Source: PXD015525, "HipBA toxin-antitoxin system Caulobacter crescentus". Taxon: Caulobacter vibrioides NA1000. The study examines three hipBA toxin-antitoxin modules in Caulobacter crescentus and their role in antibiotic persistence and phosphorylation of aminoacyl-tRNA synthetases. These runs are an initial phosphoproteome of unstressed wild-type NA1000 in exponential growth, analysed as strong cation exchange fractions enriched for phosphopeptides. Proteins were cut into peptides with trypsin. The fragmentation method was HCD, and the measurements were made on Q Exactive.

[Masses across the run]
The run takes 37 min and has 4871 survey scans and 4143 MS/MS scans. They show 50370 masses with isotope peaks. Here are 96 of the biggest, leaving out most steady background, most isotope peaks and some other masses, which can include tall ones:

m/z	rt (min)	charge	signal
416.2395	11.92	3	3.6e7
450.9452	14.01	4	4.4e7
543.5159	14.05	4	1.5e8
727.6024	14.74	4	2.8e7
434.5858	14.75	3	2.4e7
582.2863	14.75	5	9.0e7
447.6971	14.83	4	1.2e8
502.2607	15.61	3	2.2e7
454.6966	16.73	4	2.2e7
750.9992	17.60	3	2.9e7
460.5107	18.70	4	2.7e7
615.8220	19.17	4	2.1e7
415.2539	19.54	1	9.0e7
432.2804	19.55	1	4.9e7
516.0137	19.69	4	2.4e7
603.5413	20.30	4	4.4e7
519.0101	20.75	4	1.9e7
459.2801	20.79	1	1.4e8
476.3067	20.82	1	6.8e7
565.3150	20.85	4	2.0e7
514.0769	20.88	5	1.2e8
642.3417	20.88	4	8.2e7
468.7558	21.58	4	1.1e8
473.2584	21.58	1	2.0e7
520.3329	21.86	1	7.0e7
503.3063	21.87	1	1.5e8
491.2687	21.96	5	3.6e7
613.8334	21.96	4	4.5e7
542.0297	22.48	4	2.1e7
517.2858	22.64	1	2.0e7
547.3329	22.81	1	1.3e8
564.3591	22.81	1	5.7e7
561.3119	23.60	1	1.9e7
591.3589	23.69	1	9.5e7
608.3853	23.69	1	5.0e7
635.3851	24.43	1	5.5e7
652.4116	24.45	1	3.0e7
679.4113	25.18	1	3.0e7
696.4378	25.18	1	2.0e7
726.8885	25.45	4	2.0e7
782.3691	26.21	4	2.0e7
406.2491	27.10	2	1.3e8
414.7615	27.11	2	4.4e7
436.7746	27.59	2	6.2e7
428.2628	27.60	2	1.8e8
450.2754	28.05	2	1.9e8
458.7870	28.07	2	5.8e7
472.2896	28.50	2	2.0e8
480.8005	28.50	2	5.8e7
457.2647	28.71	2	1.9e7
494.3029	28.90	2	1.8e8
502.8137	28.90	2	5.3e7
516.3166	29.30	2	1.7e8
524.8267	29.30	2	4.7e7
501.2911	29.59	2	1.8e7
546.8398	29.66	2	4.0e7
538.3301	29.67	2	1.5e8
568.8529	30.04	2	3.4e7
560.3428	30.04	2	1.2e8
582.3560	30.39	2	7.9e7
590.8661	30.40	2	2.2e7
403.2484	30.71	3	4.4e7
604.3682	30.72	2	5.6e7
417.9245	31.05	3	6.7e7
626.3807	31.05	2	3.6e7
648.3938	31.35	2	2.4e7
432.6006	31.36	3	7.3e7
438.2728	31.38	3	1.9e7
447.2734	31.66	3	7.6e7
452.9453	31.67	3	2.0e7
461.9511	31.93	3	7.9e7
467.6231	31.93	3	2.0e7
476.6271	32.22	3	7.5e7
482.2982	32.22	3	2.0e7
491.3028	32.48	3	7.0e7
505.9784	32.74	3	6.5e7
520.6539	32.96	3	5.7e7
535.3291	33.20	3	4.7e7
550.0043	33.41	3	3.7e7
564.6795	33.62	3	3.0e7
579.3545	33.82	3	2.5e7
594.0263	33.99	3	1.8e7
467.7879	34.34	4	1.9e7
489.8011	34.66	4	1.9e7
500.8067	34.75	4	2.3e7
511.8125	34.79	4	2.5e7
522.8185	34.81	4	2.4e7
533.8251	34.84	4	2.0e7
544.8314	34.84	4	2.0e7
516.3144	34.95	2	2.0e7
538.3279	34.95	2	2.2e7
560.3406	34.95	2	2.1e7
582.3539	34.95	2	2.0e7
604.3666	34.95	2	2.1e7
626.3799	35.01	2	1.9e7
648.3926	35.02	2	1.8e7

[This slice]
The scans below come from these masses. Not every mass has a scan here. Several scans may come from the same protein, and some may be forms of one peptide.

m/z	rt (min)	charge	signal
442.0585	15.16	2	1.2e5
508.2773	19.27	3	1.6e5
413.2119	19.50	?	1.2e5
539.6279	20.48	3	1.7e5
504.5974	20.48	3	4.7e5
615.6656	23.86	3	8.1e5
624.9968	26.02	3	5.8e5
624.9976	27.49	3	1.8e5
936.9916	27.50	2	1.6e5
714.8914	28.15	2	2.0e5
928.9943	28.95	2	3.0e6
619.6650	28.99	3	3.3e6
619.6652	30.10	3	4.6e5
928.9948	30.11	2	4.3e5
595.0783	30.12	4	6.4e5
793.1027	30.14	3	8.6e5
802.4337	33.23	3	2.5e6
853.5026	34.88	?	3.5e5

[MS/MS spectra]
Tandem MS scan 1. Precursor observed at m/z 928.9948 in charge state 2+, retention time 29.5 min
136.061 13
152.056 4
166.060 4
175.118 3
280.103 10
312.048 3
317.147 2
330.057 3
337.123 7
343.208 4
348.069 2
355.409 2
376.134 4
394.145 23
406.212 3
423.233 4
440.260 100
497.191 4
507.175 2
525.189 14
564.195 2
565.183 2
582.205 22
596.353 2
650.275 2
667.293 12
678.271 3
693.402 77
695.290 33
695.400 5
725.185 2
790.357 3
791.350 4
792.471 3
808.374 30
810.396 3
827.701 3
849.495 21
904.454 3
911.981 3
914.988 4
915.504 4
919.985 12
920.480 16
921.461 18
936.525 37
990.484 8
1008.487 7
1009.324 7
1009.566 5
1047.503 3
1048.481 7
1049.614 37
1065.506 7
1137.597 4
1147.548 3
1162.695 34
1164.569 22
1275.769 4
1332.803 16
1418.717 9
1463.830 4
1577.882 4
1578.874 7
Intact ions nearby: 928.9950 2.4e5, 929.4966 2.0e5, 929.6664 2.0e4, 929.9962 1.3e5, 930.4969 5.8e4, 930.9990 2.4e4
Hits: {"[+27.9949]-HNGGMGLLLSGVPGVPPAR": "highly likely, 90%"}
Protein: Alanine dehydrogenase (CCNA_03689, A0A0H3CC84)
Identified fragments:
y4 440.260
y7 693.402
y10 936.525
y11 1049.614
y12 1162.695
b7 695.290
b8 808.374
b4 394.145
b12 1164.569
b6 582.205
y9 849.495
b9 921.461
y14 1332.803
precursor-17^2+ 920.480
b5 525.189
precursor-18^2+ 919.985
a7 667.293
b2 280.103
b10-18 990.484
b3 337.123
b11 1065.506
b10 1008.487
y17 iso1 1578.874
b11-17 1048.481
y17 1577.882
y13 1275.769
b1 166.060
b8-17 791.350
y4-17 423.233
y15 1463.830
a5 497.191
b4-18 376.134
y3 343.208
y1 175.118
b8-18 790.357
b11-18 1047.503
b12-17 1147.548
b7-17 678.271
y8 792.471
b6-17 565.183
b6-18 564.195
b5-18 507.175
y6 596.353

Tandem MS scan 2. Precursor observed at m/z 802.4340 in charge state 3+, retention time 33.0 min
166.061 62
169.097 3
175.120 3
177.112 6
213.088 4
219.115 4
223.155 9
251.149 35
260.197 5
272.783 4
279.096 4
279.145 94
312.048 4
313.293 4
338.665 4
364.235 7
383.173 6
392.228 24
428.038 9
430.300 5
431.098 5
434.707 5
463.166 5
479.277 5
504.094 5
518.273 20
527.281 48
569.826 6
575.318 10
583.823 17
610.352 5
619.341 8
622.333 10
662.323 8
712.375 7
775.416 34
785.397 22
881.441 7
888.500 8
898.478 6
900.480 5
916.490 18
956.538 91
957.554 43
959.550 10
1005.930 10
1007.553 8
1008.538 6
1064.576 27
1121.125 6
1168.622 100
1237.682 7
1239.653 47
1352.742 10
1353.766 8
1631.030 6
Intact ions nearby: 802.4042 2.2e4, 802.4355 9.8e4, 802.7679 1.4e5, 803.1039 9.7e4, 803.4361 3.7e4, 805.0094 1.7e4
Hits: {"[+27.9949]-HILFTYLHLAPDPAQTEGLLK": "more likely than not, 75%", "something else": "less likely, 25%"}
Protein: Alanine dehydrogenase (CCNA_03689, A0A0H3CC84), if the peptide is right
Identified fragments:
y11 1168.622
b2 279.145
y9 956.538
b1 166.061
b8^2+ 527.281
y12 1239.653
a2 251.149
b3 392.228
b6-18 785.397
b8-18^2+ 518.273
b7 916.490
b9^2+ 583.823
y13 1352.742
b5-18 622.333
b10^2+ 619.341
a7 888.500
y18^2+ 1007.553
b10 1237.682
a3 364.235
b7-18 898.478
y2 260.197
y4 430.300
int. PD 213.088
int. AP 169.097

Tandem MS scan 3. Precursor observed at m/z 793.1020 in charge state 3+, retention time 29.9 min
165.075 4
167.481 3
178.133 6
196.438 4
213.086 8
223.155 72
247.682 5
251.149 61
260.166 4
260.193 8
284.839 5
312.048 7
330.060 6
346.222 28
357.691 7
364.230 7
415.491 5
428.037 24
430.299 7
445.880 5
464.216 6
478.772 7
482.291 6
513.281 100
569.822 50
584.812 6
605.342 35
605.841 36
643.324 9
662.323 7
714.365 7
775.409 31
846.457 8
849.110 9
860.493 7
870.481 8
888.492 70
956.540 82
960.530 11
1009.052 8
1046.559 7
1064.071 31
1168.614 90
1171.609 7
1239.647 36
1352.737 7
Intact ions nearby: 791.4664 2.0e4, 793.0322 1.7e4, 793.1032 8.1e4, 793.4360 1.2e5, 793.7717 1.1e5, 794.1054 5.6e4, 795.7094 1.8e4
Hits: {"HILFTYLHLAPDPAQTEGLLK": "almost certain, 99%"}
Protein: Alanine dehydrogenase (CCNA_03689, A0A0H3CC84)
Identified fragments:
b8^2+ 513.281
y11 1168.614
y9 956.540
a2 223.155
b7 888.492
b2 251.149
b9^2+ 569.822
y12 1239.647
b10^2+ iso1 605.841
b10^2+ 605.342
y19^2+ 1064.071
b6 775.409
b3-18 346.222
y2 260.193
int. PD 213.086
b7-18 870.481
y13 1352.737
a7 860.493
y9^2+ 478.772
y4 430.299
b3 364.230
y11^2+ 584.812

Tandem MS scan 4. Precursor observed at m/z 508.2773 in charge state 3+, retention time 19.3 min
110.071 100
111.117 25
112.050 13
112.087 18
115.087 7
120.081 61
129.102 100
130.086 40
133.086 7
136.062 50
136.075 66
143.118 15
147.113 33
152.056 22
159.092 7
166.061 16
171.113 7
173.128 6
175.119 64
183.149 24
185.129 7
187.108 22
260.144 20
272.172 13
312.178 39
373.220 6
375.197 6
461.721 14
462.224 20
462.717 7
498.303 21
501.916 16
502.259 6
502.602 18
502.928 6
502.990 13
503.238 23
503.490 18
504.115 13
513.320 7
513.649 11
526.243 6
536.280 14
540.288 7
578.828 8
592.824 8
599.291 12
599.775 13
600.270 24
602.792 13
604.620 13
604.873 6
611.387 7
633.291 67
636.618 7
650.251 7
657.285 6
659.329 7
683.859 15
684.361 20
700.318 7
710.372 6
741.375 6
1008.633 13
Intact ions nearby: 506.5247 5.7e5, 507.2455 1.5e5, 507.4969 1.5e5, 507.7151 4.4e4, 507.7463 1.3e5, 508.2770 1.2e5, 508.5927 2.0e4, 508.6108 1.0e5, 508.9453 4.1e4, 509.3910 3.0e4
Hits: {"RLVEITYEGMRR": "highly likely, 90%"}
Protein: Methionine aminopeptidase (map, A0A0H3C9X3)
Identified fragments:
Y immonium 136.075
y1 175.119
b4 498.303
y11^2+ iso1 684.361
y4^2+ 260.144
precursor-17^3+ 502.602
R-17 immonium 112.087
y11^2+ 683.859
b5 611.387
y4-17 502.259

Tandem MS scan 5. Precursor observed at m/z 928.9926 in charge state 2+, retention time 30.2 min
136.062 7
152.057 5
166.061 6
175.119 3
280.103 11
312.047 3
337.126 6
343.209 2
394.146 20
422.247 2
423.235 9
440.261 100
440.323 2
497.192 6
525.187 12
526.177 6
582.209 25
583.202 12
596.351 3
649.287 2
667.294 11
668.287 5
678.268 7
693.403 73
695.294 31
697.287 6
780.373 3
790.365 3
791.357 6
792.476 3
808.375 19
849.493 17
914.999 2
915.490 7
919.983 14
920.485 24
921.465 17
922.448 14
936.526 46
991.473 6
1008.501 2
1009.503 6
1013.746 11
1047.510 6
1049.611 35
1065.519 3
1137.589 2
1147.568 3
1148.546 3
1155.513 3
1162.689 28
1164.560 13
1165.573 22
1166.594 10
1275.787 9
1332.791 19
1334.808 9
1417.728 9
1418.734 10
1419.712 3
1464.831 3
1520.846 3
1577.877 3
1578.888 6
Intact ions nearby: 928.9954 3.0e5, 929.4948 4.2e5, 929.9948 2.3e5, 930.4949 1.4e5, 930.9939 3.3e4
Same precursor as scan 1. Recurring here: that scan's y8, y9, y10, y11, y12, y13, y14 and y17.
Hits: {"[+27.9949]-HNGGMGLLLSGVPGVPPAR": "highly likely, 90%"}
Protein: Alanine dehydrogenase (CCNA_03689, A0A0H3CC84)
Identified fragments:
y4 440.261
y7 693.403
y10 936.526
y11 1049.611
b7 695.294
y12 1162.689
b6 582.209
precursor-17^2+ 920.485
b4 394.146
b8 808.375
y14 1332.791
y9 849.493
b9 921.465
precursor-18^2+ 919.983
b5 525.187
a7 667.294
b2 280.103
b15 iso1 1418.734
y4-17 423.235
b15 1417.728
y13 1275.787
b7-17 678.268
b11-18 1047.510
b1 166.061
b8-17 791.357
a5 497.192
b3 337.126
b10-17 991.473
y1 175.119
y8 792.476
y16 1520.846
y6 596.351
b8-18 790.365
b12-17 1147.568
y17 1577.877
b11 1065.519
y3 343.209
b10 1008.501

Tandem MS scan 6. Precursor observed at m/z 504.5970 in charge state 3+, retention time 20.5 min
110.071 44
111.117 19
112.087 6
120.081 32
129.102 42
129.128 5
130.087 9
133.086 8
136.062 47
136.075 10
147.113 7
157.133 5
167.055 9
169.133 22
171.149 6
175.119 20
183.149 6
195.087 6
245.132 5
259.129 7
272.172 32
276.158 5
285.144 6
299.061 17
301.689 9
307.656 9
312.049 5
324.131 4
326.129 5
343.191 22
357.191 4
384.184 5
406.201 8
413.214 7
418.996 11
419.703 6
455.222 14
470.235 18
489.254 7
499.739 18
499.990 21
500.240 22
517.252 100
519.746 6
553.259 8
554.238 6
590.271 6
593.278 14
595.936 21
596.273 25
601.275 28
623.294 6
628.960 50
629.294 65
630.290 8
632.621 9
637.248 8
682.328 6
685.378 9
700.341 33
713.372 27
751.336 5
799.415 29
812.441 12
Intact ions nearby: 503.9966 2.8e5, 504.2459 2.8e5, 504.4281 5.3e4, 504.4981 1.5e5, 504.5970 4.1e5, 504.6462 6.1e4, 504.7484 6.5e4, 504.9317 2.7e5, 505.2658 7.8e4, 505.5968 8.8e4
Hits: {"[+27.9949]-FRGQPVVVMGHEK": "more likely than not, 65%", "something else": "less likely, 35%"}
Protein: Acetyl-coenzyme A carboxylase carboxyl transferase subunit alpha (accA, B8H2N7), if the peptide is right
Identified fragments:
b4 517.252
H immonium 110.071
y1-18 129.102
y6 700.341
F immonium 120.081
y7 799.415
y5 601.275
b6 713.372
y4 470.235
b7 812.441
b5^2+ 307.656
a6 685.378
y1-17 130.087
y3 413.214
y1 147.113
b4^2+ 259.129
a4 489.254
y6-18 682.328
R-17 immonium 112.087
int. MGH 326.129
y2 276.158
b6^2+ 357.191
int. GHE 324.131

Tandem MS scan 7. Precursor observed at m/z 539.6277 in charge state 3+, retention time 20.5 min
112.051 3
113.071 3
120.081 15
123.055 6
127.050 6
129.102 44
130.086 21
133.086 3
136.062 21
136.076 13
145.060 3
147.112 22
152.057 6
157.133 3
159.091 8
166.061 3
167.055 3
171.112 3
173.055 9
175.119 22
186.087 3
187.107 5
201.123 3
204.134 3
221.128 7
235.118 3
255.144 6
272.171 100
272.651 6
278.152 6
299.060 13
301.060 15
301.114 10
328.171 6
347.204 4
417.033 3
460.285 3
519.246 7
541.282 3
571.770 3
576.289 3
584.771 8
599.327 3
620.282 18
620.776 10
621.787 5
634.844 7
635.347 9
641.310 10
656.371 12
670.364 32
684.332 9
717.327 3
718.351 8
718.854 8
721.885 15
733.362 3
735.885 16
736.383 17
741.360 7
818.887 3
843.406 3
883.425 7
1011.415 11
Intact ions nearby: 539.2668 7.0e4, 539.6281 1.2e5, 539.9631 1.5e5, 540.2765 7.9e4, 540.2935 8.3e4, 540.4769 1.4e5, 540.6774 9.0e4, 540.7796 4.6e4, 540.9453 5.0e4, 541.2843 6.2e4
Hits: {"RGNPFVGDRVVAAMK": "highly likely, 90%"}
Protein: Zn-dependent hydrolase, glyoxalase II family (CCNA_01241, A0A0H3C7G9)
Identified fragments:
y1-18 129.102
b13^2+ 670.364
y1 147.112
y1-17 130.086
b14^2+ iso1 736.383
b14^2+ 735.885
F immonium 120.081
y14-18^2+ 721.885
b12^2+ iso1 635.347
b12^2+ 634.844
b3 328.171
y2 278.152
b11^2+ 599.327
b10-17^2+ 541.282
b8 843.406

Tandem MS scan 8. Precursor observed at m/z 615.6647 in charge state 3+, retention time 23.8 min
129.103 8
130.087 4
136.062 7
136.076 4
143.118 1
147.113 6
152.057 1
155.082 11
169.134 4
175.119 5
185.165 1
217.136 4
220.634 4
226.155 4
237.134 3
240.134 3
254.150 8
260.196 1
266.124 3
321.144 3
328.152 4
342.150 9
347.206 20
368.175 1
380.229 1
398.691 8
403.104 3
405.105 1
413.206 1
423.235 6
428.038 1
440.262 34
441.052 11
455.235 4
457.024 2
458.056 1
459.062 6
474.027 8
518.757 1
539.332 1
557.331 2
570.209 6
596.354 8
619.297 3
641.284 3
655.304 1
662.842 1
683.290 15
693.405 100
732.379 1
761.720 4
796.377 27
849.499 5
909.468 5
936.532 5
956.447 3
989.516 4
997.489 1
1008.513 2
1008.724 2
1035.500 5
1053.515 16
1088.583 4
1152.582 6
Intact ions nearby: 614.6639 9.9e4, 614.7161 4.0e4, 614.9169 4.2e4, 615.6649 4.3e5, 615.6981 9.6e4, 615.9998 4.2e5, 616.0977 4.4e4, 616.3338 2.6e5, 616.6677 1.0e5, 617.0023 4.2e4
Relative to scan 5, this peptide measures about 12.00 Da lighter. The peaks in common include that scan's y1, y4, y6, y7, y9 and y10. Shifted by that mass: that scan's b6 to 570.209, b7 to 683.290, b8 to 796.377, b9 to 909.468, b11 to 1053.515.
Hits: {"HNGGM[+15.9949]GLLLSGVPGVPPAR": "almost certain, 99%"}
Protein: Alanine dehydrogenase (CCNA_03689, A0A0H3CC84)
Identified fragments:
y7 693.405
y4 440.262
b8 796.377
y7^2+ 347.206
b11 1053.515
b7 683.290
int. PG 155.082
b7^2+ 342.150
y6 596.354
int. GVP 254.150
b8^2+ 398.691
b6 570.209
y4-17 423.235
b12 1152.582
y9 849.499
b11-18 1035.500
y10 936.532
y1 175.119
b9 909.468
b11-64 989.516
b9^2+ 455.235
y4^2+ 220.634
b12-64 1088.583
b7-64 619.297
b8-64 732.379
y5 539.332

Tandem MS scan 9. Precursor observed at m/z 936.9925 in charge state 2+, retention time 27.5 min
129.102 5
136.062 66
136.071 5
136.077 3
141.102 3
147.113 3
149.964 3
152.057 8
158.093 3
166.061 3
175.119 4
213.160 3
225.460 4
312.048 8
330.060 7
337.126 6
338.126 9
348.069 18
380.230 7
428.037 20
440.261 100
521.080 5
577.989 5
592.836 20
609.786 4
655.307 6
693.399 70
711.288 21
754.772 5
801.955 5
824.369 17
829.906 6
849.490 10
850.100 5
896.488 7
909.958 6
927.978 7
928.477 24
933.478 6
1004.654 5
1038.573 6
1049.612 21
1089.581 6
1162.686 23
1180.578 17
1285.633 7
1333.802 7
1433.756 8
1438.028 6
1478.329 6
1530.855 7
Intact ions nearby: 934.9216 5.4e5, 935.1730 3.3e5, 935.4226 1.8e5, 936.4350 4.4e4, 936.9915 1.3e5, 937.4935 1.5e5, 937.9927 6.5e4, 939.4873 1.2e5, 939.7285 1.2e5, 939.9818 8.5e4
Hits: {"[+27.9949]-HNGGM[+15.9949]GLLLSGVPGVPPAR": "about even, 40%", "something else": "about even, 60%"}
Protein: Alanine dehydrogenase (CCNA_03689, A0A0H3CC84), if the peptide is right
Identified fragments:
y4 440.261
y7 693.399
precursor-17^2+ 928.477
y12 1162.686
y11 1049.612
b7 711.288
b8 824.369
b12 1180.578
y9 849.490
precursor-18^2+ 927.978
b3 337.126
y1 175.119
b1 166.061
y1-17 158.093

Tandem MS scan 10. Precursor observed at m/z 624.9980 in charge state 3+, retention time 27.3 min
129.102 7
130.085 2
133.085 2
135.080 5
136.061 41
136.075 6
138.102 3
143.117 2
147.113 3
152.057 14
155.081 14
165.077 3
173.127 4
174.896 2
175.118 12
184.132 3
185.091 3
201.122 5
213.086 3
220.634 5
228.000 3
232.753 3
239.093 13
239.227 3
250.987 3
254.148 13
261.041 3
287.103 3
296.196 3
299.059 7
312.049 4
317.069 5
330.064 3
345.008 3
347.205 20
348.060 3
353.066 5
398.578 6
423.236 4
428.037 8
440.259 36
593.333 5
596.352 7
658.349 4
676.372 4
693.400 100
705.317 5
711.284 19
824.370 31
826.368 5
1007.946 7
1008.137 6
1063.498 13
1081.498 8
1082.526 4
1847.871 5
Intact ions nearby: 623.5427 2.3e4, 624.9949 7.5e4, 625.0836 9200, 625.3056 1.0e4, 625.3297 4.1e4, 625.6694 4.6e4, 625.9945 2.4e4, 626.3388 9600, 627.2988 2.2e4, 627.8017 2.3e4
Hits: {"[+27.9949]-HNGGM[+15.9949]GLLLSGVPGVPPAR": "less likely, 35%", "something else": "more likely than not, 65%"}
Protein: Alanine dehydrogenase (CCNA_03689, A0A0H3CC84), if the peptide is right
Identified fragments:
y7 693.400
y4 440.259
b8 824.370
y7^2+ 347.205
b7 711.284
int. PG 155.081
b11-18 1063.498
int. GVP 254.148
y1 175.118
b11 1081.498
y6 596.352
int. LS 201.122
y4^2+ 220.634
y4-17 423.236
int. LS-28 173.127
y7-17 676.372

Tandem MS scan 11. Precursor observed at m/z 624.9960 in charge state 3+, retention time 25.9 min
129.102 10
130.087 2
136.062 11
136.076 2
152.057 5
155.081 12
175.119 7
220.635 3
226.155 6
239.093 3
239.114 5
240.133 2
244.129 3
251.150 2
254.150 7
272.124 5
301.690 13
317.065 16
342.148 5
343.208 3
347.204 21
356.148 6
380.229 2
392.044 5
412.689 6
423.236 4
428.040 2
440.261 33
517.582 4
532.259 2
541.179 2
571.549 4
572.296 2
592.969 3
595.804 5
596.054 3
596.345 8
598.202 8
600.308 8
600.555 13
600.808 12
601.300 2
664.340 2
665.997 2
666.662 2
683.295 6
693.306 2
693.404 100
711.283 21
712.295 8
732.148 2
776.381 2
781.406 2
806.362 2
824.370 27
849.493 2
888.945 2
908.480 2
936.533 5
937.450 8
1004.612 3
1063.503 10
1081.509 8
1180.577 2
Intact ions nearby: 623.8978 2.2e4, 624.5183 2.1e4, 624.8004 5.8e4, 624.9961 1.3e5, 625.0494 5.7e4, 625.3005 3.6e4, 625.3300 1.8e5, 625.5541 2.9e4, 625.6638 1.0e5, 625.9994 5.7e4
Compared with scan 1, this peptide measures about 15.99 Da heavier. Shared peaks include scan 1's y1, y3, y4, y6, y7, y9 and y10. Moved by the same mass: scan 1's b5 to 541.179, b6 to 598.202, b7 to 711.283, b8 to 824.370, b9 to 937.450.
Hits: {"[+27.9949]-HNGGM[+15.9949]GLLLSGVPGVPPAR": "more likely than not, 75%", "something else": "less likely, 25%"}
Protein: Alanine dehydrogenase (CCNA_03689, A0A0H3CC84), if the peptide is right
Identified fragments:
y7 693.404
y4 440.261
b8 824.370
y7^2+ 347.204
b7 711.283
int. PG 155.081
b11-18 1063.503
y6 596.345
b11 1081.509
b9 937.450
b6 598.202
int. GVP 254.150
y1 175.119
a7 683.295
b7^2+ 356.148
b8^2+ 412.689
y10 936.533
y4-17 423.236
y3 343.208
int. SGV 244.129
y4^2+ 220.635
b12 1180.577
y9 849.493
b8-18 806.362
b5 541.179

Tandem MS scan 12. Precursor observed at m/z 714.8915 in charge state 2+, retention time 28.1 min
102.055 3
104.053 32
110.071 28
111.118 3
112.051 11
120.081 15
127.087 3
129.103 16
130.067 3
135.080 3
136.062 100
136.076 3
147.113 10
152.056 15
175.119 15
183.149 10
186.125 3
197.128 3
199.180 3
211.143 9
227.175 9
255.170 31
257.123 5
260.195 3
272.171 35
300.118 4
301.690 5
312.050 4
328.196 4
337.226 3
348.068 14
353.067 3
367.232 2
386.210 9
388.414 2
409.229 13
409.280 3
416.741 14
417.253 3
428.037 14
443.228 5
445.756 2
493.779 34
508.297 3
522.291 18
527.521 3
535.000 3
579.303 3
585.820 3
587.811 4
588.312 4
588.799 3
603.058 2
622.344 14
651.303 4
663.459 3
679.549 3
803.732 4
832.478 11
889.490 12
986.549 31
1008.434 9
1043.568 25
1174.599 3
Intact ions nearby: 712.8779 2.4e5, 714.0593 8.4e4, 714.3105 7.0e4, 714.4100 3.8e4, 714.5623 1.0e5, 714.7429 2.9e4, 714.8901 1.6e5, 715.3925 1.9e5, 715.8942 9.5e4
Hits: {"[+27.9949]-LLMGPGPINVHPR": "highly likely, 90%"}
Protein: Serine-pyruvate aminotransferase (CCNA_02687, A0A0H3CB84)
Identified fragments:
y2 272.171
y9^2+ 493.779
M immonium 104.053
y9 986.549
b2 255.170
H immonium 110.071
y10 1043.568
y10^2+ 522.291
y1 175.119
y5 622.344
y7^2+ 416.741
y3 409.229
y8 889.490
y7 832.478
int. PI-28 183.149
b3 386.210
int. PI 211.143
a2 227.175
b4 443.228
y11^2+ iso1 588.312
y11^2+ 587.811
y11 1174.599
b11^2+ 579.303
y4 508.297

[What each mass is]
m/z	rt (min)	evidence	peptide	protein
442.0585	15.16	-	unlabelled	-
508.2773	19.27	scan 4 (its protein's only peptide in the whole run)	RLVEITYEGMRR	map (rests on one peptide)
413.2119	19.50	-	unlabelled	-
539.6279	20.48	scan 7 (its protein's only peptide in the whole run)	RGNPFVGDRVVAAMK	Zn-dependent hydrolase, glyoxalase II family (A0A0H3C7G9) (rests on one peptide)
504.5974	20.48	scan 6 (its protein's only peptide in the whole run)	[+27.9949]-FRGQPVVVMGHEK (uncertain)	accA, if the peptide is right (rests on one peptide)
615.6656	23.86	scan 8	HNGGM[+15.9949]GLLLSGVPGVPPAR	Alanine dehydrogenase (A0A0H3CC84)
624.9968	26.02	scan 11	[+27.9949]-HNGGM[+15.9949]GLLLSGVPGVPPAR (uncertain)	Alanine dehydrogenase (A0A0H3CC84), if the peptide is right
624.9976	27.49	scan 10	[+27.9949]-HNGGM[+15.9949]GLLLSGVPGVPPAR (only a guess)	Alanine dehydrogenase (A0A0H3CC84), if the peptide is right
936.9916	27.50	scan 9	[+27.9949]-HNGGM[+15.9949]GLLLSGVPGVPPAR (only a guess)	Alanine dehydrogenase (A0A0H3CC84), if the peptide is right
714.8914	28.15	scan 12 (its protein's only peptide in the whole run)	[+27.9949]-LLMGPGPINVHPR	Serine-pyruvate aminotransferase (A0A0H3CB84) (rests on one peptide)
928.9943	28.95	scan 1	[+27.9949]-HNGGMGLLLSGVPGVPPAR	Alanine dehydrogenase (A0A0H3CC84)
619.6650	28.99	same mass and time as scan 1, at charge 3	[+27.9949]-HNGGMGLLLSGVPGVPPAR	Alanine dehydrogenase (A0A0H3CC84)
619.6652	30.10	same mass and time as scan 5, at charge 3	[+27.9949]-HNGGMGLLLSGVPGVPPAR	Alanine dehydrogenase (A0A0H3CC84)
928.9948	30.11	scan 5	[+27.9949]-HNGGMGLLLSGVPGVPPAR	Alanine dehydrogenase (A0A0H3CC84)
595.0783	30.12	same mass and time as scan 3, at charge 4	HILFTYLHLAPDPAQTEGLLK	Alanine dehydrogenase (A0A0H3CC84)
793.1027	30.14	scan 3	HILFTYLHLAPDPAQTEGLLK	Alanine dehydrogenase (A0A0H3CC84)
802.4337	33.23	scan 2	[+27.9949]-HILFTYLHLAPDPAQTEGLLK (uncertain)	Alanine dehydrogenase (A0A0H3CC84), if the peptide is right
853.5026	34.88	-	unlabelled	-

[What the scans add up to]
- Scans 1, 3, 5 and 8: 2 peptides of Alanine dehydrogenase (CCNA_03689, A0A0H3CC84). These scans cover residues 89-109 and 152-170 of its 370 residues. Scans 2, 9, 10 and 11 may belong here too.